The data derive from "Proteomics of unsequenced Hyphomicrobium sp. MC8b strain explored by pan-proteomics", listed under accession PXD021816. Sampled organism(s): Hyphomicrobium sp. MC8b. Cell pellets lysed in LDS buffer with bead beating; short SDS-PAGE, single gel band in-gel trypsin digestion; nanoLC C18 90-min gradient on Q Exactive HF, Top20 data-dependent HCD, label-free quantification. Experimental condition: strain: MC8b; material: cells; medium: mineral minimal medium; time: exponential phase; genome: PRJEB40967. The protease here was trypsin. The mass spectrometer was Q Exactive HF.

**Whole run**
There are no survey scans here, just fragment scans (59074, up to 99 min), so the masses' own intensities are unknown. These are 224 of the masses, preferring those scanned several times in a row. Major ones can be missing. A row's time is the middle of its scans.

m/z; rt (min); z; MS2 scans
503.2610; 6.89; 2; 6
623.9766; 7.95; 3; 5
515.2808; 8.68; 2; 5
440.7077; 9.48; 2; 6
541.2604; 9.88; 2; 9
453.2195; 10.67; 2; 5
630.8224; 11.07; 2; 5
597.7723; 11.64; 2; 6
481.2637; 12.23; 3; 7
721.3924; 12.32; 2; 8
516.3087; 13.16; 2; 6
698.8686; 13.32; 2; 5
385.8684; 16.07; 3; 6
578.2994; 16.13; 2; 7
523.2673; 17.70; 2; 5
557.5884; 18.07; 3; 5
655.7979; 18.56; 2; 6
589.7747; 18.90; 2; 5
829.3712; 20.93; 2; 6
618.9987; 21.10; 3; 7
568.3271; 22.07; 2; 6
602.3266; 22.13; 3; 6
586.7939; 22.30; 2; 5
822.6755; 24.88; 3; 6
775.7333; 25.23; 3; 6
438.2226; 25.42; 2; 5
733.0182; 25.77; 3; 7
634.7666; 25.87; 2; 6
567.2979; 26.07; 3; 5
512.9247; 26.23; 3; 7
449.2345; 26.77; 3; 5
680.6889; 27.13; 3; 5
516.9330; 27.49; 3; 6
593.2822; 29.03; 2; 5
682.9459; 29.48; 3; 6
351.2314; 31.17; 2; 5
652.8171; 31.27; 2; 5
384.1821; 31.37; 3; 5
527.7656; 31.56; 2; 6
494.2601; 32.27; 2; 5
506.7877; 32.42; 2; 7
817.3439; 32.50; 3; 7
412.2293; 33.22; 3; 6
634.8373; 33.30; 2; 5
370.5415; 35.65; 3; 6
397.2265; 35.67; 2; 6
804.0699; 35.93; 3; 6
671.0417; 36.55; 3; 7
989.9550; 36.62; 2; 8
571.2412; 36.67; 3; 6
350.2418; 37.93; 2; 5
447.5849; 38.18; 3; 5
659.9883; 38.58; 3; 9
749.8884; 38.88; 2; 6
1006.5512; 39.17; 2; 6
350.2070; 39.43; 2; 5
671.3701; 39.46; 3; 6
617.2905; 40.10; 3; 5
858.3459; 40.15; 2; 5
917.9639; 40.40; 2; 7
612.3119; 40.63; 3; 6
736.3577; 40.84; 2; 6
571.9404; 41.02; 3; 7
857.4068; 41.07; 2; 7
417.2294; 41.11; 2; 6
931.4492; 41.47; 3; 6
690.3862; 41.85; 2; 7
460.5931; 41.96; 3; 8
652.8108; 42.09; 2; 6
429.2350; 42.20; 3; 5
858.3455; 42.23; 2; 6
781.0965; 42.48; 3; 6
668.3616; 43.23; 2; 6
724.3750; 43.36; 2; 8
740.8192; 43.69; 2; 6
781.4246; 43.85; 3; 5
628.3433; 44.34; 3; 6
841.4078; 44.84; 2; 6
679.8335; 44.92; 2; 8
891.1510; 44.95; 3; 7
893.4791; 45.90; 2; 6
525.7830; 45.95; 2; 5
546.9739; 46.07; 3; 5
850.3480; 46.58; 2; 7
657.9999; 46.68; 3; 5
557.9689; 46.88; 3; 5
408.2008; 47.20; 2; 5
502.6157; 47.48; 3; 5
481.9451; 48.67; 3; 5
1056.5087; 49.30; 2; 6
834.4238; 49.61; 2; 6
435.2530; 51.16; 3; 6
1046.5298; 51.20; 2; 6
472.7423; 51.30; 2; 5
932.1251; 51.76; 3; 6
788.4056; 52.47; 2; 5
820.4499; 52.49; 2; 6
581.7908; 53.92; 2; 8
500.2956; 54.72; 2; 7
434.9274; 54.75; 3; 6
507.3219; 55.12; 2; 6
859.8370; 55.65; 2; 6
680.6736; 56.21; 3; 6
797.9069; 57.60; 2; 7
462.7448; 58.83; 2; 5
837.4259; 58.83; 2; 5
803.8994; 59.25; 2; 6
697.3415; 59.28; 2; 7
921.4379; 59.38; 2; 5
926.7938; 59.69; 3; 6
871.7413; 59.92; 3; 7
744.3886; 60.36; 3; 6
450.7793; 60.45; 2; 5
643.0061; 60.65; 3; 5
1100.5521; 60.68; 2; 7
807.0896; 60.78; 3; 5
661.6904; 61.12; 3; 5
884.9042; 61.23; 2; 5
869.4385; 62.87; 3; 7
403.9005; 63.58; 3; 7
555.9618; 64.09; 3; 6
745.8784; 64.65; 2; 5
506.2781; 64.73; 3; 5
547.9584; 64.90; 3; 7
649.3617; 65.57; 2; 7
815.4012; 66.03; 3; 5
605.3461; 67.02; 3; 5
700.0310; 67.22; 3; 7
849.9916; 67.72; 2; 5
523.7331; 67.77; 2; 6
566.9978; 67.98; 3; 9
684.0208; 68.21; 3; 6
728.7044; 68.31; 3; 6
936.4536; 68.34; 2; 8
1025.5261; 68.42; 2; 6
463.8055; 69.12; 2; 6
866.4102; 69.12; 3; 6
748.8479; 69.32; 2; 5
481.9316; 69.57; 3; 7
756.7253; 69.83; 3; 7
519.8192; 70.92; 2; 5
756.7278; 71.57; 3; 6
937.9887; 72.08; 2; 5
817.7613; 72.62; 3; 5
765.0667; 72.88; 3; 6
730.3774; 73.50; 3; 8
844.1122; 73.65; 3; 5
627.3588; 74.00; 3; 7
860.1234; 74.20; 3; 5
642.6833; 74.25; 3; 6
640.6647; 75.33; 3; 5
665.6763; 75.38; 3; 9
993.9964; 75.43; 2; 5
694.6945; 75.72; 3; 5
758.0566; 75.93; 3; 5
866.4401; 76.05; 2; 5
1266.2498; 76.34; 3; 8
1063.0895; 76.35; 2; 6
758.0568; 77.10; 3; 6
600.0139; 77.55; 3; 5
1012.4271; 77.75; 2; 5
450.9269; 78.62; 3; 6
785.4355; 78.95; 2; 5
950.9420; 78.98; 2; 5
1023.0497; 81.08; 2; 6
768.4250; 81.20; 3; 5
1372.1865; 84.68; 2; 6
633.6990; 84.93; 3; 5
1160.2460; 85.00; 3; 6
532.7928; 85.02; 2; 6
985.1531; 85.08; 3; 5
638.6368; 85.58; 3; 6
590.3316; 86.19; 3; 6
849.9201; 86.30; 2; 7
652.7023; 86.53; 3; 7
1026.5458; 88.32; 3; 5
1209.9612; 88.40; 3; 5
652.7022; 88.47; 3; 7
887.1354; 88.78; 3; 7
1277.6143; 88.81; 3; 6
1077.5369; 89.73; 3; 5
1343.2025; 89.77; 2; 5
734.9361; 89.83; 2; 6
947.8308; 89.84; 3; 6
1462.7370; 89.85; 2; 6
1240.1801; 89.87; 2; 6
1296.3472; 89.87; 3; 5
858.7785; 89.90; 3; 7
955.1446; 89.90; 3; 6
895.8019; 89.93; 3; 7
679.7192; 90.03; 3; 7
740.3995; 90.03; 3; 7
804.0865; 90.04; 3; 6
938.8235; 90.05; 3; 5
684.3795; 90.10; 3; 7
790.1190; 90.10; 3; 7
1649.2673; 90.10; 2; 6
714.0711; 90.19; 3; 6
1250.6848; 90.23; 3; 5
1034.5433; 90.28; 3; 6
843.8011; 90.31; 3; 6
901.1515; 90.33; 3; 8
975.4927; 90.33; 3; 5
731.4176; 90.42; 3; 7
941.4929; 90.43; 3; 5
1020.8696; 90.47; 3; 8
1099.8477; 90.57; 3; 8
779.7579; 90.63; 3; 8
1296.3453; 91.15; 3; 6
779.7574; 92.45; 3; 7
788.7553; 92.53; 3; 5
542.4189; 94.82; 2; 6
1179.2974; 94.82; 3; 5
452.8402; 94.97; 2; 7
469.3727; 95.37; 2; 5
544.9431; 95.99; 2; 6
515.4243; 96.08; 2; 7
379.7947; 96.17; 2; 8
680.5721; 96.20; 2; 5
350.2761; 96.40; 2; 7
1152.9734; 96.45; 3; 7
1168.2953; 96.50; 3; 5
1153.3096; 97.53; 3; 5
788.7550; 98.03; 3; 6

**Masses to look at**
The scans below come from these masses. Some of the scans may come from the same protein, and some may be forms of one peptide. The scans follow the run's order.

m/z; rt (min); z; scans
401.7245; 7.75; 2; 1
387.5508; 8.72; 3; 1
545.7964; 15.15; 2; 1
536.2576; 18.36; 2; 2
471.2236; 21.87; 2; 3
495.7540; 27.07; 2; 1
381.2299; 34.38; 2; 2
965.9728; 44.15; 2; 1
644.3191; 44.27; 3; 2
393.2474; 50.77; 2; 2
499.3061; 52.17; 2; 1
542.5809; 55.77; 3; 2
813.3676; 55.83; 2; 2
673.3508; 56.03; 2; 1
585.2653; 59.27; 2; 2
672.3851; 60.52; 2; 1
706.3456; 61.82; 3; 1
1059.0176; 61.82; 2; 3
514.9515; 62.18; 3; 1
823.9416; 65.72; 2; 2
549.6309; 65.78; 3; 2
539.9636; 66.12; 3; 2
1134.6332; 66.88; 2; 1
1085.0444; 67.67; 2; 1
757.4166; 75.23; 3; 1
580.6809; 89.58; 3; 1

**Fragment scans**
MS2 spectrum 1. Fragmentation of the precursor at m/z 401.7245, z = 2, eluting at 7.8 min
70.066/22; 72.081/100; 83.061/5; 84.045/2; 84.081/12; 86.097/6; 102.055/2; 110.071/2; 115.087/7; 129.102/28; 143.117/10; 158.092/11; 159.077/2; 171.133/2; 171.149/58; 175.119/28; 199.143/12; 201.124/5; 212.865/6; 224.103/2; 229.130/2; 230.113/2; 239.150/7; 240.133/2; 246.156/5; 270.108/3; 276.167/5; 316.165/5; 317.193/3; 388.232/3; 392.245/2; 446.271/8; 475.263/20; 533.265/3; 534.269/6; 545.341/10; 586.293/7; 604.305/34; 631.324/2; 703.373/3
Potential peptides: {"VVESAAAR": 0.99}
From: DUF1289 domain-containing protein (SAMN04488557_2530, A0A1I7NKM7, Hyphomicrobium facile)
Annotation:
70.066/22 [?]; 72.081/100 [imm V]; 83.061/5 [?]; 84.045/2 [imm E-H2O]; 84.081/12 [?]; 86.097/6 [?]; 102.055/2 [imm E]; 110.071/2 [?]; 115.087/7 [?]; 129.102/28 [?]; 143.117/10 [?]; 158.092/11 [y1-NH3]; 159.077/2 [int(SA)]; 171.133/2 [?]; 171.149/58 [a2]; 175.119/28 [y1]; 199.143/12 [b2]; 201.124/5 [?]; 212.865/6 [?]; 224.103/2 [?]; 229.130/2 [y2-NH3]; 230.113/2 [int(SAA)]; 239.150/7 [?]; 240.133/2 [?]; 246.156/5 [y2]; 270.108/3 [?]; 276.167/5 [?]; 316.165/5 [?]; 317.193/3 [y3]; 388.232/3 [y4]; 392.245/2 [?]; 446.271/8 [?]; 475.263/20 [y5]; 533.265/3 [?]; 534.269/6 [?]; 545.341/10 [?]; 586.293/7 [y6-H2O]; 604.305/34 [y6]; 631.324/2 [?]; 703.373/3 [y7]

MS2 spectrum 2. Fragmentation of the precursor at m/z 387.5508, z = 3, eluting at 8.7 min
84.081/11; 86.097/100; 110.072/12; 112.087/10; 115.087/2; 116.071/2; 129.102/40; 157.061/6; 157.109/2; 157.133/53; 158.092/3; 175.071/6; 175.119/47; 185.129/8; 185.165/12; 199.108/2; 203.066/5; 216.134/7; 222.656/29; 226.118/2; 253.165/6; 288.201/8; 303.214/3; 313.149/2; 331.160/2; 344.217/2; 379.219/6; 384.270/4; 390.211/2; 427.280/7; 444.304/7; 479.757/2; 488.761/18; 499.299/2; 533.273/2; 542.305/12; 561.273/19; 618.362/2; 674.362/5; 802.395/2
Potential peptides: {"ALSDSKDIRR": 0.90}
From: Carbamoyl phosphate synthase large chain (carB, A0A1I7NWK3, Hyphomicrobium facile)
Annotation:
84.081/11 [imm K-NH3]; 86.097/100 [imm L/I]; 110.072/12 [?]; 112.087/10 [imm R-NH3]; 115.087/2 [?]; 116.071/2 [?]; 129.102/40 [?]; 157.061/6 [?]; 157.109/2 [y1-H2O]; 157.133/53 [a2]; 158.092/3 [y1-NH3]; 175.071/6 [int(SD-CO)]; 175.119/47 [y1]; 185.129/8 [b2]; 185.165/12 [?]; 199.108/2 [?]; 203.066/5 [int(SD)]; 216.134/7 [int(SK)]; 222.656/29 [y3(2+)]; 226.118/2 [?]; 253.165/6 [?]; 288.201/8 [?]; 303.214/3 [?]; 313.149/2 [int(DSK-H2O)]; 331.160/2 [int(DSK)]; 344.217/2 [y5(2+)]; 379.219/6 [y6-NH3(2+)]; 384.270/4 [?]; 390.211/2 [?]; 427.280/7 [y3-NH3]; 444.304/7 [y3]; 479.757/2 [y8-H2O(2+)]; 488.761/18 [y8(2+)]; 499.299/2 [?]; 533.273/2 [?]; 542.305/12 [y4-NH3]; 561.273/19 [?]; 618.362/2 [?]; 674.362/5 [?]; 802.395/2 [?]

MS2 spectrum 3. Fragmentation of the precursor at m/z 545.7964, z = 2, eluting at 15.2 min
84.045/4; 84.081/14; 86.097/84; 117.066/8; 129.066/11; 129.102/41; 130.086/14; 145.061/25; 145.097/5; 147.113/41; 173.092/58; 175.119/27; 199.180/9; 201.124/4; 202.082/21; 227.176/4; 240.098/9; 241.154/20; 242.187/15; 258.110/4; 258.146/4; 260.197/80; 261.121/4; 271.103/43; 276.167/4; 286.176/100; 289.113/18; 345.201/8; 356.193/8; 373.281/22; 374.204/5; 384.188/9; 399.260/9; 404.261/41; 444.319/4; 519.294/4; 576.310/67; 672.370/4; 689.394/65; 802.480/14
Potential peptides: {"SGGSILGDKTR": 0.99}
From: Membrane ATPase/protein kinase (HYPDE_36428, N0B9P8, Hyphomicrobium denitrificans)
Annotation:
84.045/4 [?]; 84.081/14 [imm K-NH3]; 86.097/84 [imm L/I]; 117.066/8 [a2]; 129.066/11 [?]; 129.102/41 [?]; 130.086/14 [?]; 145.061/25 [b2]; 145.097/5 [?]; 147.113/41 [?]; 173.092/58 [?]; 175.119/27 [y1]; 199.180/9 [int(IL-CO)]; 201.124/4 [int(SI)]; 202.082/21 [b3]; 227.176/4 [int(IL)]; 240.098/9 [?]; 241.154/20 [?]; 242.187/15 [?]; 258.110/4 [?]; 258.146/4 [int(GSI)]; 260.197/80 [?]; 261.121/4 [a4]; 271.103/43 [b4-H2O]; 276.167/4 [y2]; 286.176/100 [?]; 289.113/18 [b4]; 345.201/8 [y6(2+)]; 356.193/8 [?]; 373.281/22 [?]; 374.204/5 [?]; 384.188/9 [b5-H2O]; 399.260/9 [?]; 404.261/41 [y3]; 444.319/4 [?]; 519.294/4 [y4]; 576.310/67 [y5]; 672.370/4 [y6-NH3]; 689.394/65 [y6]; 802.480/14 [y7]

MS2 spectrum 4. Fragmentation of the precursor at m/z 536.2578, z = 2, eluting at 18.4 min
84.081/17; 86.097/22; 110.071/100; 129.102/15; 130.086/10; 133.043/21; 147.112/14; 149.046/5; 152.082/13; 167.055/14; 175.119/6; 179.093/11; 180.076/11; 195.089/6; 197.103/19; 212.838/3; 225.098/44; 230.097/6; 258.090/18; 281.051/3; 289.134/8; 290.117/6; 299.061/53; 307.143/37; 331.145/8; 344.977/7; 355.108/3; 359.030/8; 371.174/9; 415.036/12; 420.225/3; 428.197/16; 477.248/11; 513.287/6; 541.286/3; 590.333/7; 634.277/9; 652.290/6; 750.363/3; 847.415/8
Potential peptides: {"HSPC(cam)IGIC(cam)K": 0.99}
From: DUF1289 domain-containing protein (SAMN04488557_2530, A0A1I7NKM7, Hyphomicrobium facile)
Annotation:
84.081/17 [imm K-NH3]; 86.097/22 [imm L/I]; 110.071/100 [imm H]; 129.102/15 [y1-H2O]; 130.086/10 [y1-NH3]; 133.043/21 [imm C(cam)]; 147.112/14 [y1]; 149.046/5 [?]; 152.082/13 [?]; 167.055/14 [?]; 175.119/6 [?]; 179.093/11 [?]; 180.076/11 [?]; 195.089/6 [?]; 197.103/19 [a2]; 212.838/3 [?]; 225.098/44 [b2]; 230.097/6 [int(PC(cam)-CO)]; 258.090/18 [int(PC(cam))]; 281.051/3 [?]; 289.134/8 [b5-H2O(2+)]; 290.117/6 [y2-NH3]; 299.061/53 [?]; 307.143/37 [y2]; 331.145/8 [int(C(cam)IG)]; 344.977/7 [?]; 355.108/3 [?]; 359.030/8 [?]; 371.174/9 [int(PC(cam)I)]; 415.036/12 [?]; 420.225/3 [y3]; 428.197/16 [int(PC(cam)IG)]; 477.248/11 [y4]; 513.287/6 [?]; 541.286/3 [?]; 590.333/7 [y5]; 634.277/9 [b6-H2O]; 652.290/6 [b6]; 750.363/3 [y6]; 847.415/8 [y7]

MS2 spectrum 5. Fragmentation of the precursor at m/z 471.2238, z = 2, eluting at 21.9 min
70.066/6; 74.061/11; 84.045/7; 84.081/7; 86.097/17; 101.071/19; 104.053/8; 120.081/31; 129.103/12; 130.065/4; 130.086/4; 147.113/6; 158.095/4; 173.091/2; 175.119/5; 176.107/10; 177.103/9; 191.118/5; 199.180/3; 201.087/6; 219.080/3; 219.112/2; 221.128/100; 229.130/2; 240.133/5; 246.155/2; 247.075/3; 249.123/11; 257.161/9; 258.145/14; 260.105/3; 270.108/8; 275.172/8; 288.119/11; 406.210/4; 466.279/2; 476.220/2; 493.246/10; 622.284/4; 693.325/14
Potential peptides: {"TFAESMQK": 0.99}
From: Carbamoyl phosphate synthase large chain (carB, A0A1I7NWK3, Hyphomicrobium facile)
Annotation:
70.066/6 [?]; 74.061/11 [a1]; 84.045/7 [imm E-H2O]; 84.081/7 [imm K-NH3]; 86.097/17 [?]; 101.071/19 [imm Q]; 104.053/8 [imm M]; 120.081/31 [imm F]; 129.103/12 [y1-H2O]; 130.065/4 [?]; 130.086/4 [y1-NH3]; 147.113/6 [y1]; 158.095/4 [?]; 173.091/2 [int(AE-CO)]; 175.119/5 [?]; 176.107/10 [?]; 177.103/9 [?]; 191.118/5 [int(FA-CO)]; 199.180/3 [?]; 201.087/6 [int(AE)]; 219.080/3 [int(SM)]; 219.112/2 [int(FA)]; 221.128/100 [a2]; 229.130/2 [?]; 240.133/5 [?]; 246.155/2 [?]; 247.075/3 [?]; 249.123/11 [b2]; 257.161/9 [y2-H2O]; 258.145/14 [y2-NH3]; 260.105/3 [int(MQ)]; 270.108/8 [int(AES-H2O)]; 275.172/8 [y2]; 288.119/11 [int(AES)]; 406.210/4 [y3]; 466.279/2 [?]; 476.220/2 [y4-NH3]; 493.246/10 [y4]; 622.284/4 [y5]; 693.325/14 [y6]

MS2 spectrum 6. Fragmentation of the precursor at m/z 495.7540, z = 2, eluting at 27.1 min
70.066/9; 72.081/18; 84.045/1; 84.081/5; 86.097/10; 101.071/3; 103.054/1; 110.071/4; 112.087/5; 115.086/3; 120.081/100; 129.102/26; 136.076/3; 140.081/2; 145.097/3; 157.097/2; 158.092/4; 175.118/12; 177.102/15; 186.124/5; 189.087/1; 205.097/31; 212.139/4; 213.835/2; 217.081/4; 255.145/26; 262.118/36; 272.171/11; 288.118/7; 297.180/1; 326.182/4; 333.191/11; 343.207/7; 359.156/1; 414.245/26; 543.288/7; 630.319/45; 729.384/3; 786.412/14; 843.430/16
Potential peptides: {"FGGVSEAAPR": 0.99}
From: histidine kinase (SAMN04488557_3607, A0A1I7NUA1, Hyphomicrobium facile)
Annotation:
70.066/9 [imm P]; 72.081/18 [imm V]; 84.045/1 [imm E-H2O]; 84.081/5 [?]; 86.097/10 [?]; 101.071/3 [?]; 103.054/1 [?]; 110.071/4 [?]; 112.087/5 [imm R-NH3]; 115.086/3 [?]; 120.081/100 [imm F]; 129.102/26 [int(GV-CO)]; 136.076/3 [?]; 140.081/2 [?]; 145.097/3 [?]; 157.097/2 [int(GV)]; 158.092/4 [y1-NH3]; 175.118/12 [y1]; 177.102/15 [a2]; 186.124/5 [?]; 189.087/1 [int(SE-CO)]; 205.097/31 [b2]; 212.139/4 [?]; 213.835/2 [?]; 217.081/4 [int(SE)]; 255.145/26 [y2-NH3]; 262.118/36 [b3]; 272.171/11 [y2]; 288.118/7 [int(SEA)]; 297.180/1 [?]; 326.182/4 [y3-NH3]; 333.191/11 [?]; 343.207/7 [y3]; 359.156/1 [int(SEAA)]; 414.245/26 [y4]; 543.288/7 [y5]; 630.319/45 [y6]; 729.384/3 [y7]; 786.412/14 [y8]; 843.430/16 [y9]

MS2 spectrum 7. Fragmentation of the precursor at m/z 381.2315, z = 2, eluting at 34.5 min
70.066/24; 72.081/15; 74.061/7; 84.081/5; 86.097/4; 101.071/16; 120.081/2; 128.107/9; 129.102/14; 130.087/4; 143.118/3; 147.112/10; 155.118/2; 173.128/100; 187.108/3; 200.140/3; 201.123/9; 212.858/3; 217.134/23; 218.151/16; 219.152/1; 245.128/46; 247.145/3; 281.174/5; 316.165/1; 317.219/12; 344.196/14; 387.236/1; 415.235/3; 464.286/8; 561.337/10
Potential peptides: {"TVPFVAK": 0.85}
From: Carbamoyl phosphate synthase large chain (carB, A0A1I7NWK3, Hyphomicrobium facile)
Annotation:
70.066/24 [imm P]; 72.081/15 [imm V]; 74.061/7 [a1]; 84.081/5 [imm K-NH3]; 86.097/4 [?]; 101.071/16 [?]; 120.081/2 [imm F]; 128.107/9 [?]; 129.102/14 [y1-H2O]; 130.087/4 [y1-NH3]; 143.118/3 [?]; 147.112/10 [y1]; 155.118/2 [?]; 173.128/100 [a2]; 187.108/3 [?]; 200.140/3 [y2-H2O]; 201.123/9 [b2]; 212.858/3 [?]; 217.134/23 [int(PF-CO)]; 218.151/16 [y2]; 219.152/1 [y2+i]; 245.128/46 [int(PF)]; 247.145/3 [int(FV)]; 281.174/5 [y5(2+)]; 316.165/1 [?]; 317.219/12 [y3]; 344.196/14 [int(VPF)]; 387.236/1 [?]; 415.235/3 [int(PFVA)]; 464.286/8 [y4]; 561.337/10 [y5]

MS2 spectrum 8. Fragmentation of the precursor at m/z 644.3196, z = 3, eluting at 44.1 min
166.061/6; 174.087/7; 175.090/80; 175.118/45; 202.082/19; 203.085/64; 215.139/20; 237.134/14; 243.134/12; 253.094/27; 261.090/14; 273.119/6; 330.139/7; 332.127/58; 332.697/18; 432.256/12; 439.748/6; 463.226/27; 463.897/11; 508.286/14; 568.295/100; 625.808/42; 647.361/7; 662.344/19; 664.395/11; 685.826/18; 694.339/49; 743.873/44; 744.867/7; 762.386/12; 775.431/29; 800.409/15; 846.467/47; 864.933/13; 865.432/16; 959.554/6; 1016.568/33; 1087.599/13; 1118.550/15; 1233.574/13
Potential peptides: {"AMEIVHDGAEVDRYVAR": 0.99}
From: Carbamoyl phosphate synthase large chain (carB, A0A1I7NWK3, Hyphomicrobium facile)
Annotation:
166.061/6 [?]; 174.087/7 [?]; 175.090/80 [a2]; 175.118/45 [y1]; 202.082/19 [?]; 203.085/64 [b2]; 215.139/20 [int(EI-CO)]; 237.134/14 [int(VH)]; 243.134/12 [int(EI)]; 253.094/27 [int(HD)]; 261.090/14 [int(ME)]; 273.119/6 [?]; 330.139/7 [?]; 332.127/58 [b3]; 332.697/18 [y5(2+)]; 432.256/12 [?]; 439.748/6 [y7(2+)]; 463.226/27 [?]; 463.897/11 [?]; 508.286/14 [y4]; 568.295/100 [y10(2+)]; 625.808/42 [y11(2+)]; 647.361/7 [y5-NH3]; 662.344/19 [?]; 664.395/11 [y5]; 685.826/18 [y12-NH3(2+)]; 694.339/49 [y12(2+)]; 743.873/44 [y13(2+)]; 744.867/7 [?]; 762.386/12 [y6-NH3]; 775.431/29 [?]; 800.409/15 [y14(2+)]; 846.467/47 [?]; 864.933/13 [y15(2+)]; 865.432/16 [y15(2+)+i]; 959.554/6 [?]; 1016.568/33 [?]; 1087.599/13 [?]; 1118.550/15 [y10-NH3]; 1233.574/13 [y11-NH3]

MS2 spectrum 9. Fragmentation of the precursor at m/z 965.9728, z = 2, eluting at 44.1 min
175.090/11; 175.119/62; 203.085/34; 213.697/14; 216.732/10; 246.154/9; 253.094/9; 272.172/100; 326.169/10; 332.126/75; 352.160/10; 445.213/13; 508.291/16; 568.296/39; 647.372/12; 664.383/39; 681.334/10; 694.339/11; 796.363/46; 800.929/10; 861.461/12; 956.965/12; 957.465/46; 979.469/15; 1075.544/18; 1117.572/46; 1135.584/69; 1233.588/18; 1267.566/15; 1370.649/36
The same neutral mass as scan 8, at another charge and at about the same time. The peaks in common include that scan's b2, b3, y1, y4, y5, y10(2+) and y12(2+).
Potential peptides: {"AMEIVHDGAEVDRYVAR": 0.99}
From: Carbamoyl phosphate synthase large chain (carB, A0A1I7NWK3, Hyphomicrobium facile)
Annotation:
175.090/11 [a2]; 175.119/62 [y1]; 203.085/34 [b2]; 213.697/14 [?]; 216.732/10 [?]; 246.154/9 [y2]; 253.094/9 [int(HD)]; 272.172/100 [?]; 326.169/10 [?]; 332.126/75 [b3]; 352.160/10 [int(VHD)]; 445.213/13 [b4]; 508.291/16 [y4]; 568.296/39 [y10(2+)]; 647.372/12 [y5-NH3]; 664.383/39 [y5]; 681.334/10 [b6]; 694.339/11 [y12(2+)]; 796.363/46 [b7]; 800.929/10 [?]; 861.461/12 [y7-NH3]; 956.965/12 [precursor-H2O(2+)]; 957.465/46 [precursor-NH3(2+)]; 979.469/15 [?]; 1075.544/18 [?]; 1117.572/46 [y10-H2O]; 1135.584/69 [y10]; 1233.588/18 [y11-NH3]; 1267.566/15 [b12]; 1370.649/36 [y12-NH3]

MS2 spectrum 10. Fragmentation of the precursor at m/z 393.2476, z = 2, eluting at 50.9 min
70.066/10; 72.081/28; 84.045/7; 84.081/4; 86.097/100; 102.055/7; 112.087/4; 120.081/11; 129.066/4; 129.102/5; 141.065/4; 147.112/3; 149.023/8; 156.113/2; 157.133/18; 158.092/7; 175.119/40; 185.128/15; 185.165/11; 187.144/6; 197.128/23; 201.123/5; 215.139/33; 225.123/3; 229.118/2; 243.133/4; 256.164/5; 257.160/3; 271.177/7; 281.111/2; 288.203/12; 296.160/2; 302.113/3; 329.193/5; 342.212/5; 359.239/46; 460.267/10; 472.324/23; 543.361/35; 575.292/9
Potential peptides: {"ELALALR": 0.90}
From: Carbamoyl phosphate synthase large chain (carB, A0A1I7NWK3, Hyphomicrobium facile)
Annotation:
70.066/10 [?]; 72.081/28 [?]; 84.045/7 [imm E-H2O]; 84.081/4 [?]; 86.097/100 [imm L/I]; 102.055/7 [a1]; 112.087/4 [imm R-NH3]; 120.081/11 [?]; 129.066/4 [?]; 129.102/5 [?]; 141.065/4 [?]; 147.112/3 [?]; 149.023/8 [?]; 156.113/2 [?]; 157.133/18 [int(LA-CO)]; 158.092/7 [y1-NH3]; 175.119/40 [y1]; 185.128/15 [int(LA)]; 185.165/11 [?]; 187.144/6 [?]; 197.128/23 [?]; 201.123/5 [?]; 215.139/33 [a2]; 225.123/3 [b2-H2O]; 229.118/2 [?]; 243.133/4 [b2]; 256.164/5 [int(ALA)]; 257.160/3 [?]; 271.177/7 [y2-NH3]; 281.111/2 [?]; 288.203/12 [y2]; 296.160/2 [b3-H2O]; 302.113/3 [?]; 329.193/5 [?]; 342.212/5 [y3-NH3]; 359.239/46 [y3]; 460.267/10 [?]; 472.324/23 [y4]; 543.361/35 [y5]; 575.292/9 [?]

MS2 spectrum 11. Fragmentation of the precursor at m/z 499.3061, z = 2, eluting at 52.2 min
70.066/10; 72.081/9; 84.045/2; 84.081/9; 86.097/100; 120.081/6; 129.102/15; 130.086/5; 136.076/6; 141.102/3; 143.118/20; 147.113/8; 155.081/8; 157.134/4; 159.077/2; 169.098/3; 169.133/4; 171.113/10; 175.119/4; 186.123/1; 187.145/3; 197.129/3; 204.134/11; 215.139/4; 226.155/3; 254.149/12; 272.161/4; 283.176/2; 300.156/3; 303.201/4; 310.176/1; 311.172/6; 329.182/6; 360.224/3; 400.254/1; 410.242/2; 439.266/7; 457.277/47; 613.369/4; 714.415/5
Potential peptides: {"LGITGVPGVGK": 0.99}
From: Membrane ATPase/protein kinase (HYPDE_36428, N0B9P8, Hyphomicrobium denitrificans)
Annotation:
70.066/10 [imm P]; 72.081/9 [imm V]; 84.045/2 [?]; 84.081/9 [imm K-NH3]; 86.097/100 [imm L/I]; 120.081/6 [?]; 129.102/15 [y1-H2O]; 130.086/5 [y1-NH3]; 136.076/6 [?]; 141.102/3 [?]; 143.118/20 [a2]; 147.113/8 [y1]; 155.081/8 [int(PG)]; 157.134/4 [?]; 159.077/2 [int(TG)]; 169.098/3 [?]; 169.133/4 [int(VP-CO)]; 171.113/10 [b2]; 175.119/4 [?]; 186.123/1 [y2-H2O]; 187.145/3 [int(IT-CO)]; 197.129/3 [int(VP)]; 204.134/11 [y2]; 215.139/4 [int(IT)]; 226.155/3 [?]; 254.149/12 [int(GVP)]; 272.161/4 [int(GIT)]; 283.176/2 [?]; 300.156/3 [?]; 303.201/4 [y3]; 310.176/1 [?]; 311.172/6 [int(GVPG)]; 329.182/6 [int(GITG)]; 360.224/3 [y4]; 400.254/1 [?]; 410.242/2 [?]; 439.266/7 [?]; 457.277/47 [y5]; 613.369/4 [y7]; 714.415/5 [y8]

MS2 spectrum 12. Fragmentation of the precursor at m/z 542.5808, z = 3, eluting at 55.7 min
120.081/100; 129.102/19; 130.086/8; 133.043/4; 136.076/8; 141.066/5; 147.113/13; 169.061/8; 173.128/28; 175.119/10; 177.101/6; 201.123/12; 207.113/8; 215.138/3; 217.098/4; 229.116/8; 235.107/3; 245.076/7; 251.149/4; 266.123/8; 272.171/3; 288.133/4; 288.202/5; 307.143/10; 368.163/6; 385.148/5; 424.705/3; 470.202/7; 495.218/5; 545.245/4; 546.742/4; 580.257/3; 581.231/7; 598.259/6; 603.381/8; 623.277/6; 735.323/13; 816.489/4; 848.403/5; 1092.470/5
Potential peptides: {"EGFSLDEIHQYC(cam)K": 0.99}
From: Carbamoyl phosphate synthase large chain (carB, A0A1I7NWK3, Hyphomicrobium facile)
Annotation:
120.081/100 [imm F]; 129.102/19 [y1-H2O]; 130.086/8 [y1-NH3]; 133.043/4 [imm C(cam)]; 136.076/8 [imm Y]; 141.066/5 [?]; 147.113/13 [y1]; 169.061/8 [b2-H2O]; 173.128/28 [int(SL-CO)]; 175.119/10 [?]; 177.101/6 [?]; 201.123/12 [int(SL)]; 207.113/8 [int(FS-CO)]; 215.138/3 [?]; 217.098/4 [int(FS-H2O)]; 229.116/8 [int(LD)]; 235.107/3 [int(FS)]; 245.076/7 [int(DE)]; 251.149/4 [int(IH)]; 266.123/8 [int(HQ)]; 272.171/3 [?]; 288.133/4 [?]; 288.202/5 [?]; 307.143/10 [y2]; 368.163/6 [y5(2+)]; 385.148/5 [?]; 424.705/3 [y6(2+)]; 470.202/7 [y3]; 495.218/5 [int(DEIH)]; 545.245/4 [?]; 546.742/4 [y8(2+)]; 580.257/3 [?]; 581.231/7 [y4-NH3]; 598.259/6 [y4]; 603.381/8 [?]; 623.277/6 [?]; 735.323/13 [y5]; 816.489/4 [?]; 848.403/5 [y6]; 1092.470/5 [y8]

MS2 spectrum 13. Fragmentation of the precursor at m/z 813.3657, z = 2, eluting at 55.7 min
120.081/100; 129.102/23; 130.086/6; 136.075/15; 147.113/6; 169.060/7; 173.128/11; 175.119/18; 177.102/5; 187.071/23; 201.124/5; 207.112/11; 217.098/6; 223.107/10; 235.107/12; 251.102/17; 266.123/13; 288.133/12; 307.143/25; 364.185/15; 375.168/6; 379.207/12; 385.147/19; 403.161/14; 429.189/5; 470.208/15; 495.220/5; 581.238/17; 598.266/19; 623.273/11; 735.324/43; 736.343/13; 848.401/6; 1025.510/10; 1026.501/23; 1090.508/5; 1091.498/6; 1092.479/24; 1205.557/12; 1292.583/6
Same neutral mass as scan 12, at another charge and at about the same time. The peaks in common include scan 12's y1, y2, y3, y4, y5, y6 and y8.
Potential peptides: {"EGFSLDEIHQYC(cam)K": 0.99}
From: Carbamoyl phosphate synthase large chain (carB, A0A1I7NWK3, Hyphomicrobium facile)
Annotation:
120.081/100 [imm F]; 129.102/23 [y1-H2O]; 130.086/6 [y1-NH3]; 136.075/15 [imm Y]; 147.113/6 [y1]; 169.060/7 [b2-H2O]; 173.128/11 [int(SL-CO)]; 175.119/18 [?]; 177.102/5 [?]; 187.071/23 [b2]; 201.124/5 [int(SL)]; 207.112/11 [int(FS-CO)]; 217.098/6 [int(FS-H2O)]; 223.107/10 [?]; 235.107/12 [int(FS)]; 251.102/17 [?]; 266.123/13 [int(HQ)]; 288.133/12 [?]; 307.143/25 [y2]; 364.185/15 [?]; 375.168/6 [?]; 379.207/12 [int(IHQ)]; 385.147/19 [?]; 403.161/14 [b4-H2O]; 429.189/5 [int(HQY)]; 470.208/15 [y3]; 495.220/5 [int(DEIH)]; 581.238/17 [y4-NH3]; 598.266/19 [y4]; 623.273/11 [?]; 735.324/43 [y5]; 736.343/13 [?]; 848.401/6 [y6]; 1025.510/10 [?]; 1026.501/23 [?]; 1090.508/5 [?]; 1091.498/6 [?]; 1092.479/24 [y8]; 1205.557/12 [y9]; 1292.583/6 [y10]

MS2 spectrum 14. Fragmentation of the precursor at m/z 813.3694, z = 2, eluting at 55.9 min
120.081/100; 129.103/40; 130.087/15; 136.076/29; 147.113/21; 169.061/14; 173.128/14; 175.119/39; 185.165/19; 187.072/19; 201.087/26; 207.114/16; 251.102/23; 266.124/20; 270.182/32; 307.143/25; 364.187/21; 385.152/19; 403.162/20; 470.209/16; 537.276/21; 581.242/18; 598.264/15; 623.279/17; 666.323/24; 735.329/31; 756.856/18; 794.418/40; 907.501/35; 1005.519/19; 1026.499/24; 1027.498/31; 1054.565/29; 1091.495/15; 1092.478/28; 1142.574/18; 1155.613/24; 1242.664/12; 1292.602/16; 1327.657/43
The same neutral mass as scan 12, at another charge and at about the same time. Recurring here: that scan's y1, y2, y3, y4, y5 and y8.
Potential peptides: {"EGFSLDEIHQYC(cam)K": 0.99}
From: Carbamoyl phosphate synthase large chain (carB, A0A1I7NWK3, Hyphomicrobium facile)
Annotation:
120.081/100 [imm F]; 129.103/40 [y1-H2O]; 130.087/15 [y1-NH3]; 136.076/29 [imm Y]; 147.113/21 [y1]; 169.061/14 [b2-H2O]; 173.128/14 [?]; 175.119/39 [?]; 185.165/19 [?]; 187.072/19 [b2]; 201.087/26 [?]; 207.114/16 [?]; 251.102/23 [?]; 266.124/20 [?]; 270.182/32 [?]; 307.143/25 [y2]; 364.187/21 [?]; 385.152/19 [?]; 403.162/20 [b4-H2O]; 470.209/16 [y3]; 537.276/21 [?]; 581.242/18 [y4-NH3]; 598.264/15 [y4]; 623.279/17 [?]; 666.323/24 [?]; 735.329/31 [y5]; 756.856/18 [?]; 794.418/40 [?]; 907.501/35 [?]; 1005.519/19 [?]; 1026.499/24 [?]; 1027.498/31 [?]; 1054.565/29 [?]; 1091.495/15 [?]; 1092.478/28 [y8]; 1142.574/18 [?]; 1155.613/24 [?]; 1242.664/12 [?]; 1292.602/16 [y10]; 1327.657/43 [?]

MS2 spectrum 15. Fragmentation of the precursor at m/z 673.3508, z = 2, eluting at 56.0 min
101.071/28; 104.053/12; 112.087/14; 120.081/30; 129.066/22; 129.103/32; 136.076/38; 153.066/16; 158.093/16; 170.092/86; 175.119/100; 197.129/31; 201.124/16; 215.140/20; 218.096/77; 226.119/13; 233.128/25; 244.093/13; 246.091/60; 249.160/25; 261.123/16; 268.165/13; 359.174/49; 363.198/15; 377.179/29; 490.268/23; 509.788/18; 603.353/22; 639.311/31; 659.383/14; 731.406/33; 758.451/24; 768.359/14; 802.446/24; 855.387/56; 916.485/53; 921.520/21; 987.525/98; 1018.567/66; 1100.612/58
Potential peptides: {"NMLANAQLISDR": 0.99}
From: histidine kinase (SAMN04488557_3607, A0A1I7NUA1, Hyphomicrobium facile)
Annotation:
101.071/28 [imm Q]; 104.053/12 [imm M]; 112.087/14 [imm R-NH3]; 120.081/30 [?]; 129.066/22 [?]; 129.103/32 [?]; 136.076/38 [?]; 153.066/16 [?]; 158.093/16 [y1-NH3]; 170.092/86 [?]; 175.119/100 [y1]; 197.129/31 [?]; 201.124/16 [int(IS)]; 215.140/20 [?]; 218.096/77 [a2]; 226.119/13 [?]; 233.128/25 [?]; 244.093/13 [?]; 246.091/60 [b2]; 249.160/25 [?]; 261.123/16 [?]; 268.165/13 [?]; 359.174/49 [b3]; 363.198/15 [?]; 377.179/29 [y3]; 490.268/23 [y4]; 509.788/18 [?]; 603.353/22 [y5]; 639.311/31 [?]; 659.383/14 [?]; 731.406/33 [y6]; 758.451/24 [?]; 768.359/14 [?]; 802.446/24 [y7]; 855.387/56 [?]; 916.485/53 [y8]; 921.520/21 [?]; 987.525/98 [y9]; 1018.567/66 [?]; 1100.612/58 [y10]

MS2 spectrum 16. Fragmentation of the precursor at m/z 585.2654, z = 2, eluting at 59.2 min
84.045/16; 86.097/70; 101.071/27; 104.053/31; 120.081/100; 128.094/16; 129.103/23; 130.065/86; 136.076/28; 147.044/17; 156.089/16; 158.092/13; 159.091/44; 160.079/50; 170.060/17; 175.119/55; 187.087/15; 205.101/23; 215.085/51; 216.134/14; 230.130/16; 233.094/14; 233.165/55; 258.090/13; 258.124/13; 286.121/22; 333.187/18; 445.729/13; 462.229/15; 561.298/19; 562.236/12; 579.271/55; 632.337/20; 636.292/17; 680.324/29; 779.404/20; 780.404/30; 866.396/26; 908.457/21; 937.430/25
Potential peptides: no reliable match

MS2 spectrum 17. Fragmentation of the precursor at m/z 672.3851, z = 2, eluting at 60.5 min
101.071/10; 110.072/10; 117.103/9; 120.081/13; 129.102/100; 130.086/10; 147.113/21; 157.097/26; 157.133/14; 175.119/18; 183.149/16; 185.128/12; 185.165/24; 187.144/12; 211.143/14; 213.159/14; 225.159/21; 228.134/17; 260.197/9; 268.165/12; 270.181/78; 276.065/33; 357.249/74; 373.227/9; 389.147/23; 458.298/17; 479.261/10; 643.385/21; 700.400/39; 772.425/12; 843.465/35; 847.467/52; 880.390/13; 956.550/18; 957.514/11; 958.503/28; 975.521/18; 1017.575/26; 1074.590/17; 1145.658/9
Potential peptides: {"GVIVQFGGQTPLK": 0.99}
From: Carbamoyl phosphate synthase large chain (carB, A0A1I7NWK3, Hyphomicrobium facile)
Annotation:
101.071/10 [imm Q]; 110.072/10 [?]; 117.103/9 [?]; 120.081/13 [imm F]; 129.102/100 [a2]; 130.086/10 [y1-NH3]; 147.113/21 [y1]; 157.097/26 [b2]; 157.133/14 [?]; 175.119/18 [?]; 183.149/16 [int(PL-CO)]; 185.128/12 [?]; 185.165/24 [int(VI-CO)]; 187.144/12 [?]; 211.143/14 [int(PL)]; 213.159/14 [int(VI)]; 225.159/21 [?]; 228.134/17 [int(VQ)]; 260.197/9 [y2]; 268.165/12 [?]; 270.181/78 [b3]; 276.065/33 [?]; 357.249/74 [y3]; 373.227/9 [?]; 389.147/23 [?]; 458.298/17 [y4]; 479.261/10 [y9-H2O(2+)]; 643.385/21 [y6]; 700.400/39 [y7]; 772.425/12 [?]; 843.465/35 [?]; 847.467/52 [y8]; 880.390/13 [?]; 956.550/18 [?]; 957.514/11 [y9-H2O]; 958.503/28 [y9-NH3]; 975.521/18 [y9]; 1017.575/26 [?]; 1074.590/17 [y10]; 1145.658/9 [?]
Another precursor seems to contribute: C(cam)DIIAEGVVAAAR (2+), giving 175.12 = y1, 276.07 = b2, 389.15 = b3, 772.43 = y8, 843.47 = y9, 956.55 = y10

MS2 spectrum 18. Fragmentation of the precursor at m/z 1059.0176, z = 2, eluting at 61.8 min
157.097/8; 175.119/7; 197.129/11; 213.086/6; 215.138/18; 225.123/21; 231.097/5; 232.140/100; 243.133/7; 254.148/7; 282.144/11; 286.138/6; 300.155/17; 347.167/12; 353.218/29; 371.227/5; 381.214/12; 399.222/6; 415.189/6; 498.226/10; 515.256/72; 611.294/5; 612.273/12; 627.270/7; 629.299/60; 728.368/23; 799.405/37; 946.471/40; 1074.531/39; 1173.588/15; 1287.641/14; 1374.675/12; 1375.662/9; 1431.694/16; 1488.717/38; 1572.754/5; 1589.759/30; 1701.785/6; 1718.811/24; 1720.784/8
Potential peptides: {"EIGVETGGSNVQFAVNPADGR": 0.99}
From: Carbamoyl phosphate synthase large chain (carB, A0A1I7NWK3, Hyphomicrobium facile)
Annotation:
157.097/8 [int(GV)]; 175.119/7 [y1]; 197.129/11 [?]; 213.086/6 [int(ET-H2O)]; 215.138/18 [a2]; 225.123/21 [b2-H2O]; 231.097/5 [int(ET)]; 232.140/100 [y2]; 243.133/7 [b2]; 254.148/7 [?]; 282.144/11 [b3-H2O]; 286.138/6 [int(GVE)]; 300.155/17 [b3]; 347.167/12 [y3]; 353.218/29 [?]; 371.227/5 [a4]; 381.214/12 [b4-H2O]; 399.222/6 [b4]; 415.189/6 [?]; 498.226/10 [y5-NH3]; 515.256/72 [y5]; 611.294/5 [?]; 612.273/12 [y6-NH3]; 627.270/7 [?]; 629.299/60 [y6]; 728.368/23 [y7]; 799.405/37 [y8]; 946.471/40 [y9]; 1074.531/39 [y10]; 1173.588/15 [y11]; 1287.641/14 [y12]; 1374.675/12 [y13]; 1375.662/9 [?]; 1431.694/16 [y14]; 1488.717/38 [b15]; 1572.754/5 [?]; 1589.759/30 [y16]; 1701.785/6 [y17-NH3]; 1718.811/24 [y17]; 1720.784/8 [?]

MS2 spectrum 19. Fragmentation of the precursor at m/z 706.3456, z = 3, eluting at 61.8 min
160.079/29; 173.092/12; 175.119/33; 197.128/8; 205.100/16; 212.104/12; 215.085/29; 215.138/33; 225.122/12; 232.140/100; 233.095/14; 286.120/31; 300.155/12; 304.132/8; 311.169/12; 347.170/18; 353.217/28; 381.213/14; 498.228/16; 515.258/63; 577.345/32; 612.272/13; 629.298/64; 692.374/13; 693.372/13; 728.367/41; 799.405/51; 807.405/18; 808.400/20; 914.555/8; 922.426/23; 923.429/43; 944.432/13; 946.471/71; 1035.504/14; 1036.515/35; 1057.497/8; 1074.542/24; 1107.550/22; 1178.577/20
The same neutral mass as scan 18, in a different charge state and at about the same time. Recurring here: that scan's y2, y3, y5, y6, y7, y8, y9 and y10.
Potential peptides: {"EIGVETGGSNVQFAVNPADGR": 0.99}
From: Carbamoyl phosphate synthase large chain (carB, A0A1I7NWK3, Hyphomicrobium facile)
Annotation:
160.079/29 [?]; 173.092/12 [?]; 175.119/33 [y1]; 197.128/8 [?]; 205.100/16 [?]; 212.104/12 [int(NP)]; 215.085/29 [?]; 215.138/33 [a2]; 225.122/12 [b2-H2O]; 232.140/100 [y2]; 233.095/14 [?]; 286.120/31 [?]; 300.155/12 [b3]; 304.132/8 [?]; 311.169/12 [int(VNP)]; 347.170/18 [y3]; 353.217/28 [?]; 381.213/14 [b4-H2O]; 498.228/16 [y5-NH3]; 515.258/63 [y5]; 577.345/32 [?]; 612.272/13 [y6-NH3]; 629.298/64 [y6]; 692.374/13 [?]; 693.372/13 [?]; 728.367/41 [y7]; 799.405/51 [y8]; 807.405/18 [?]; 808.400/20 [?]; 914.555/8 [?]; 922.426/23 [?]; 923.429/43 [?]; 944.432/13 [b10]; 946.471/71 [y9]; 1035.504/14 [?]; 1036.515/35 [?]; 1057.497/8 [y10-NH3]; 1074.542/24 [y10]; 1107.550/22 [?]; 1178.577/20 [?]

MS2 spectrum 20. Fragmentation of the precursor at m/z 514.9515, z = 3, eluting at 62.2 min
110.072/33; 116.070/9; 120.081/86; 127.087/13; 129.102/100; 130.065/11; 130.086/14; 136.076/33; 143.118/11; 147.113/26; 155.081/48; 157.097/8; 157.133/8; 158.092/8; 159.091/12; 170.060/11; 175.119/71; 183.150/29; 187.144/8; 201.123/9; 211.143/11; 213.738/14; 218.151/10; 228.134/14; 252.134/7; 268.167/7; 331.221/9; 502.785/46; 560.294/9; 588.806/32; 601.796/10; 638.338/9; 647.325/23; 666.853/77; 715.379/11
Potential peptides: {"LPGVGDVQIFGERR": 0.99}
From: Efflux pump membrane transporter (SAMN04488557_3194, A0A1I7NSB5, Hyphomicrobium facile)
Annotation:
110.072/33 [?]; 116.070/9 [?]; 120.081/86 [imm F]; 127.087/13 [int(PG-CO)]; 129.102/100 [int(GV-CO)]; 130.065/11 [?]; 130.086/14 [?]; 136.076/33 [?]; 143.118/11 [?]; 147.113/26 [?]; 155.081/48 [int(PG)]; 157.097/8 [int(GV)]; 157.133/8 [?]; 158.092/8 [y1-NH3]; 159.091/12 [?]; 170.060/11 [?]; 175.119/71 [y1]; 183.150/29 [a2]; 187.144/8 [?]; 201.123/9 [?]; 211.143/11 [b2]; 213.738/14 [?]; 218.151/10 [?]; 228.134/14 [int(VQ)]; 252.134/7 [?]; 268.167/7 [b3]; 331.221/9 [y2]; 502.785/46 [y8(2+)]; 560.294/9 [y9(2+)]; 588.806/32 [y10(2+)]; 601.796/10 [?]; 638.338/9 [y11(2+)]; 647.325/23 [y5-NH3]; 666.853/77 [y12(2+)]; 715.379/11 [y13(2+)]

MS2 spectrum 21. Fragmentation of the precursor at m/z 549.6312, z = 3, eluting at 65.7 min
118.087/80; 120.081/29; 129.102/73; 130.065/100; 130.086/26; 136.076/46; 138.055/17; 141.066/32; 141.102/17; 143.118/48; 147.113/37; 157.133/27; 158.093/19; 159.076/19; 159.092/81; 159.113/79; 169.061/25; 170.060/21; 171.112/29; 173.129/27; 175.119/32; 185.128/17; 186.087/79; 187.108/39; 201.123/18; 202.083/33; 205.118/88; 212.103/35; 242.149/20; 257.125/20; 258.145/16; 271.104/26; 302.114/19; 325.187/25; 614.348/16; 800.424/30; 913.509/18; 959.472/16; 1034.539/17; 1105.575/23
Potential peptides: {"KKLEDWINSSVAASV": 0.90}
Annotation:
118.087/80 [y1]; 120.081/29 [?]; 129.102/73 [b2(2+)]; 130.065/100 [?]; 130.086/26 [?]; 136.076/46 [?]; 138.055/17 [?]; 141.066/32 [?]; 141.102/17 [?]; 143.118/48 [?]; 147.113/37 [?]; 157.133/27 [?]; 158.093/19 [?]; 159.076/19 [?]; 159.092/81 [imm W]; 159.113/79 [?]; 169.061/25 [?]; 170.060/21 [?]; 171.112/29 [?]; 173.129/27 [?]; 175.119/32 [?]; 185.128/17 [?]; 186.087/79 [?]; 187.108/39 [y2-H2O]; 201.123/18 [?]; 202.083/33 [?]; 205.118/88 [y2]; 212.103/35 [?]; 242.149/20 [int(VAA)]; 257.125/20 [?]; 258.145/16 [y3-H2O]; 271.104/26 [?]; 302.114/19 [?]; 325.187/25 [?]; 614.348/16 [b5]; 800.424/30 [b6]; 913.509/18 [b7]; 959.472/16 [?]; 1034.539/17 [?]; 1105.575/23 [?]

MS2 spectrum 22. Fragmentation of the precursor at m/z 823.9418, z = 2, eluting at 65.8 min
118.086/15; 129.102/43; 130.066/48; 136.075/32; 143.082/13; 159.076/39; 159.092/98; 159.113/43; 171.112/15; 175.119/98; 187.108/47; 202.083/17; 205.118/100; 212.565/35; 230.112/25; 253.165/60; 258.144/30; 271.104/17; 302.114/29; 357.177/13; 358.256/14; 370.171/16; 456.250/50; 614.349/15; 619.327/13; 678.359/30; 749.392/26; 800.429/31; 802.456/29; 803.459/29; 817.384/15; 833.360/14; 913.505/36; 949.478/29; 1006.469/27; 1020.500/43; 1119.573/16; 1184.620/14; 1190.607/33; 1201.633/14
Same neutral mass as scan 21, at another charge and at about the same time. The peaks in common include scan 21's b5, b6, b7, y1 and y2.
Potential peptides: {"KKLEDWINSSVAASV": 0.90}
Annotation:
118.086/15 [y1]; 129.102/43 [?]; 130.066/48 [?]; 136.075/32 [?]; 143.082/13 [?]; 159.076/39 [?]; 159.092/98 [imm W]; 159.113/43 [?]; 171.112/15 [?]; 175.119/98 [?]; 187.108/47 [y2-H2O]; 202.083/17 [?]; 205.118/100 [y2]; 212.565/35 [?]; 230.112/25 [int(AAS)]; 253.165/60 [?]; 258.144/30 [y3-H2O]; 271.104/17 [?]; 302.114/29 [?]; 357.177/13 [?]; 358.256/14 [?]; 370.171/16 [?]; 456.250/50 [?]; 614.349/15 [b5]; 619.327/13 [?]; 678.359/30 [?]; 749.392/26 [?]; 800.429/31 [b6]; 802.456/29 [?]; 803.459/29 [?]; 817.384/15 [?]; 833.360/14 [?]; 913.505/36 [b7]; 949.478/29 [?]; 1006.469/27 [?]; 1020.500/43 [?]; 1119.573/16 [?]; 1184.620/14 [?]; 1190.607/33 [?]; 1201.633/14 [b10]

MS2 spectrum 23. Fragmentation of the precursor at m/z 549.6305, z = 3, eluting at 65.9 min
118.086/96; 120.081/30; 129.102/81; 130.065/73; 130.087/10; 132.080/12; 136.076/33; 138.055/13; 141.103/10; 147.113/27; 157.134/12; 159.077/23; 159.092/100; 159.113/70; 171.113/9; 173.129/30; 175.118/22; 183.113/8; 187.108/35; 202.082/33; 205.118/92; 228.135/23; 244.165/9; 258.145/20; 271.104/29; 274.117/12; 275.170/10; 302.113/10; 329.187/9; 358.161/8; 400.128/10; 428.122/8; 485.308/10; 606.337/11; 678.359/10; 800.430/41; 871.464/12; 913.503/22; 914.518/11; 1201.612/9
The same neutral mass as scan 22, in a different charge state and at about the same time. The peaks in common include scan 22's b6, b10, y1 and y2.
Potential peptides: {"KKLEDWINSSVAASV": 0.90}
Annotation:
118.086/96 [y1]; 120.081/30 [?]; 129.102/81 [b2(2+)]; 130.065/73 [?]; 130.087/10 [?]; 132.080/12 [?]; 136.076/33 [?]; 138.055/13 [?]; 141.103/10 [?]; 147.113/27 [?]; 157.134/12 [?]; 159.077/23 [int(AS)]; 159.092/100 [imm W]; 159.113/70 [?]; 171.113/9 [int(VA)]; 173.129/30 [?]; 175.118/22 [?]; 183.113/8 [?]; 187.108/35 [y2-H2O]; 202.082/33 [int(NS)]; 205.118/92 [y2]; 228.135/23 [int(IN)]; 244.165/9 [?]; 258.145/20 [y3-H2O]; 271.104/29 [?]; 274.117/12 [int(DW-CO)]; 275.170/10 [?]; 302.113/10 [int(DW)]; 329.187/9 [?]; 358.161/8 [int(LED)]; 400.128/10 [?]; 428.122/8 [?]; 485.308/10 [?]; 606.337/11 [?]; 678.359/10 [?]; 800.430/41 [b6]; 871.464/12 [?]; 913.503/22 [?]; 914.518/11 [?]; 1201.612/9 [b10]

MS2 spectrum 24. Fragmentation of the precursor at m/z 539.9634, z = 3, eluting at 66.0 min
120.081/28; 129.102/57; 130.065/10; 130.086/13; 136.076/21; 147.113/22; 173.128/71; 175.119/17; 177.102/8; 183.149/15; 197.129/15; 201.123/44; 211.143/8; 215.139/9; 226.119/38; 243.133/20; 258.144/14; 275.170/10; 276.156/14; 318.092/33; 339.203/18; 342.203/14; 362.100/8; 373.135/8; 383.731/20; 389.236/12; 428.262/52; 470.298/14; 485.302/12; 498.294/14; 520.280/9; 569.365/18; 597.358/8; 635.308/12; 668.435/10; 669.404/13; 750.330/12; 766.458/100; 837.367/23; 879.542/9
Potential peptides: {"VKIEVVLSDEMLDK": 0.99}
Annotation:
120.081/28 [?]; 129.102/57 [y1-H2O]; 130.065/10 [?]; 130.086/13 [y1-NH3]; 136.076/21 [?]; 147.113/22 [y1]; 173.128/71 [?]; 175.119/17 [?]; 177.102/8 [?]; 183.149/15 [?]; 197.129/15 [?]; 201.123/44 [?]; 211.143/8 [b2-NH3]; 215.139/9 [?]; 226.119/38 [?]; 243.133/20 [?]; 258.144/14 [?]; 275.170/10 [?]; 276.156/14 [?]; 318.092/33 [?]; 339.203/18 [?]; 342.203/14 [?]; 362.100/8 [?]; 373.135/8 [?]; 383.731/20 [?]; 389.236/12 [?]; 428.262/52 [?]; 470.298/14 [b4]; 485.302/12 [?]; 498.294/14 [?]; 520.280/9 [?]; 569.365/18 [b5]; 597.358/8 [?]; 635.308/12 [y5]; 668.435/10 [b6]; 669.404/13 [?]; 750.330/12 [y6]; 766.458/100 [?]; 837.367/23 [y7]; 879.542/9 [?]
Another precursor seems to contribute: SILPQIPVGR (2+), giving 175.12 = y1, 201.12 = b2, 428.26 = y4, 669.40 = y6, 766.46 = y7, 879.54 = y8

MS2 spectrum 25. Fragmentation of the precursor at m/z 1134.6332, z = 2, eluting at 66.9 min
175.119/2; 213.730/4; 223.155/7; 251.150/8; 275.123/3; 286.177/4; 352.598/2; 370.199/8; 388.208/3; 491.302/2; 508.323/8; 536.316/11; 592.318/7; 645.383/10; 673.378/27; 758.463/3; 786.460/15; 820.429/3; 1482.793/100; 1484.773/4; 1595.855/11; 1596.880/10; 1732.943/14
Potential peptides: {"TALLHHIPYYTTLAGAVAVTR": 0.90}
From: Carbamoyl phosphate synthase large chain (carB, A0A1I7NWK3, Hyphomicrobium facile)
Annotation:
175.119/2 [y1]; 213.730/4 [?]; 223.155/7 [int(LH-CO)]; 251.150/8 [int(LH)]; 275.123/3 [int(HH)]; 286.177/4 [b3]; 352.598/2 [?]; 370.199/8 [?]; 388.208/3 [int(LHH)]; 491.302/2 [?]; 508.323/8 [a5]; 536.316/11 [b5]; 592.318/7 [?]; 645.383/10 [a6]; 673.378/27 [b6]; 758.463/3 [a7]; 786.460/15 [b7]; 820.429/3 [?]; 1482.793/100 [y14]; 1484.773/4 [?]; 1595.855/11 [b14]; 1596.880/10 [?]; 1732.943/14 [y16]

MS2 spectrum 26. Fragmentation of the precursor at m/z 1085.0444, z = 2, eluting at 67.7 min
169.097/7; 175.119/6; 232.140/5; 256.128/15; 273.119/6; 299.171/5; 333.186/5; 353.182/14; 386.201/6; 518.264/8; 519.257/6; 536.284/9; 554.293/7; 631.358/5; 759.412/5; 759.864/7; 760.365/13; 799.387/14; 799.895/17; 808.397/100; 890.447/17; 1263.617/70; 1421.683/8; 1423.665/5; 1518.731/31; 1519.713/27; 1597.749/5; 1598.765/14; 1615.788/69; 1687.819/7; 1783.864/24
Potential peptides: unidentified

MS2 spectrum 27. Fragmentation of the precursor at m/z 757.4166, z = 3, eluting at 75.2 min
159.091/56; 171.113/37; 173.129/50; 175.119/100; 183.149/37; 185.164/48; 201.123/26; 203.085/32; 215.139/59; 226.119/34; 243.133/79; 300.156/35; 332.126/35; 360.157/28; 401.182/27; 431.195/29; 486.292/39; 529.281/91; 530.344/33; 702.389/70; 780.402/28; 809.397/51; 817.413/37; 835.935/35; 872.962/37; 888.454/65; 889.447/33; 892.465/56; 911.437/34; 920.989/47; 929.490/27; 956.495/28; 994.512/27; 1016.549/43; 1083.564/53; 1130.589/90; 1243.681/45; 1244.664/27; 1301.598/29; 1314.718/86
Potential peptides: {"GIIELADMIAINKADGDNVK(me)R": 0.70, "GIIELADMIAINKADGD(me)NVKR": 0.15}
From: Membrane ATPase/protein kinase (HYPDE_36428, N0B9P8, Hyphomicrobium denitrificans)
Annotation (top candidate):
159.091/56 [?]; 171.113/37 [b2]; 173.129/50 [?]; 175.119/100 [y1]; 183.149/37 [?]; 185.164/48 [?]; 201.123/26 [?]; 203.085/32 [?]; 215.139/59 [int(IE-CO)]; 226.119/34 [?]; 243.133/79 [int(IE)]; 300.156/35 [int(LAD)]; 332.126/35 [?]; 360.157/28 [int(DMI)]; 401.182/27 [?]; 431.195/29 [int(LADM)]; 486.292/39 [?]; 529.281/91 [?]; 530.344/33 [y4]; 702.389/70 [y6]; 780.402/28 [?]; 809.397/51 [?]; 817.413/37 [y7]; 835.935/35 [?]; 872.962/37 [y16(2+)]; 888.454/65 [y8]; 889.447/33 [?]; 892.465/56 [?]; 911.437/34 [?]; 920.989/47 [y17-NH3(2+)]; 929.490/27 [y17(2+)]; 956.495/28 [b9]; 994.512/27 [?]; 1016.549/43 [y9]; 1083.564/53 [?]; 1130.589/90 [y10]; 1243.681/45 [y11]; 1244.664/27 [?]; 1301.598/29 [?]; 1314.718/86 [y12]

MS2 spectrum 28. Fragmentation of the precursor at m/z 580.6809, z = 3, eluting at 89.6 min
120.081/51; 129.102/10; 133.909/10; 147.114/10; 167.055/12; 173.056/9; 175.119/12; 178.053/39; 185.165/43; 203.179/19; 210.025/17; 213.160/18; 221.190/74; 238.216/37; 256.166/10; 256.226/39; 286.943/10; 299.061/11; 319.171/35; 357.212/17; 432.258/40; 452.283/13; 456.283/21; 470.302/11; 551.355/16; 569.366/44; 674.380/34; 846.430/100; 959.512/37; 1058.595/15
Potential peptides: {"IVTAALLVIGDEILSGR": 0.99}
From: Molybdenum cofactor synthesis domain-containing protein (SAMN04488557_1942, A0A1I7NFH2, Hyphomicrobium facile)
Annotation:
120.081/51 [?]; 129.102/10 [?]; 133.909/10 [?]; 147.114/10 [?]; 167.055/12 [?]; 173.056/9 [int(GD)]; 175.119/12 [y1]; 178.053/39 [?]; 185.165/43 [a2]; 203.179/19 [?]; 210.025/17 [?]; 213.160/18 [b2]; 221.190/74 [?]; 238.216/37 [?]; 256.166/10 [int(AAL)]; 256.226/39 [?]; 286.943/10 [?]; 299.061/11 [?]; 319.171/35 [y3]; 357.212/17 [int(TAAL)]; 432.258/40 [y4]; 452.283/13 [?]; 456.283/21 [b5]; 470.302/11 [?]; 551.355/16 [b6-H2O]; 569.366/44 [b6]; 674.380/34 [y6]; 846.430/100 [y8]; 959.512/37 [y9]; 1058.595/15 [y10]

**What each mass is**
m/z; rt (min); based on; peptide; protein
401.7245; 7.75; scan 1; VVESAAAR; DUF1289 domain-containing protein (A0A1I7NKM7)
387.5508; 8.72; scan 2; ALSDSKDIRR; carB
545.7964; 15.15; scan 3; SGGSILGDKTR; Membrane ATPase/protein kinase (N0B9P8)
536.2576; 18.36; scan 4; HSPC(cam)IGIC(cam)K; DUF1289 domain-containing protein (A0A1I7NKM7)
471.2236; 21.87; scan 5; TFAESMQK; carB
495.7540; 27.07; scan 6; FGGVSEAAPR; histidine kinase (A0A1I7NUA1)
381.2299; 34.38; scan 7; TVPFVAK; carB
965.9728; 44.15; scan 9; AMEIVHDGAEVDRYVAR; carB
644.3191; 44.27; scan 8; AMEIVHDGAEVDRYVAR; carB
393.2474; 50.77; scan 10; ELALALR; carB
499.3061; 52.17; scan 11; LGITGVPGVGK; Membrane ATPase/protein kinase (N0B9P8)
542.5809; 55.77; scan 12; EGFSLDEIHQYC(cam)K; carB
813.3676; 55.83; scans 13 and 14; EGFSLDEIHQYC(cam)K; carB
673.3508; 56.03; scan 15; NMLANAQLISDR; histidine kinase (A0A1I7NUA1)
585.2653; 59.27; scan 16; no label; -
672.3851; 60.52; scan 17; GVIVQFGGQTPLK; carB
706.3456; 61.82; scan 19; EIGVETGGSNVQFAVNPADGR; carB
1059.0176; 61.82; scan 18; EIGVETGGSNVQFAVNPADGR; carB
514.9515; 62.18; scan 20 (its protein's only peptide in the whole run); LPGVGDVQIFGERR; Efflux pump membrane transporter (A0A1I7NSB5) (rests on one peptide)
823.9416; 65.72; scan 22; KKLEDWINSSVAASV; -
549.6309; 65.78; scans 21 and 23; KKLEDWINSSVAASV; -
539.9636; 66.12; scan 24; VKIEVVLSDEMLDK; -
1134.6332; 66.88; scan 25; TALLHHIPYYTTLAGAVAVTR; carB
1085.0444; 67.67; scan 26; no label; -
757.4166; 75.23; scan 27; GIIELADMIAINKADGDNVK(me)R (site uncertain); Membrane ATPase/protein kinase (N0B9P8)
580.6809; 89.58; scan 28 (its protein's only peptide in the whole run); IVTAALLVIGDEILSGR; Molybdenum cofactor synthesis domain-containing protein (A0A1I7NFH2) (rests on one peptide)

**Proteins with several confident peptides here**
- Scans 1 and 4: 2 peptides of DUF1289 domain-containing protein (SAMN04488557_2530, A0A1I7NKM7, Hyphomicrobium facile). These scans cover residues 3-11 and 227-234 of its 290 residues.
- Scans 2, 5, 7, 8, 9, 10, 12, 13, 14, 17, 18, 19 and 25: 9 peptides of Carbamoyl phosphate synthase large chain (carB, A0A1I7NWK3, Hyphomicrobium facile). These scans cover residues 274-294, 390-397, 447-459, 647-659, 734-750, 834-840, 868-874 and 1040-1070 of its 1091 residues.
- Scans 3, 11 and 27: 3 peptides of Membrane ATPase/protein kinase (HYPDE_36428, N0B9P8, Hyphomicrobium denitrificans). These scans cover residues 63-73, 103-113 and 195-215 of its 333 residues.
- Scans 6 and 15: 2 peptides of histidine kinase (SAMN04488557_3607, A0A1I7NUA1, Hyphomicrobium facile). These scans cover residues 305-316 and 349-358 of its 510 residues.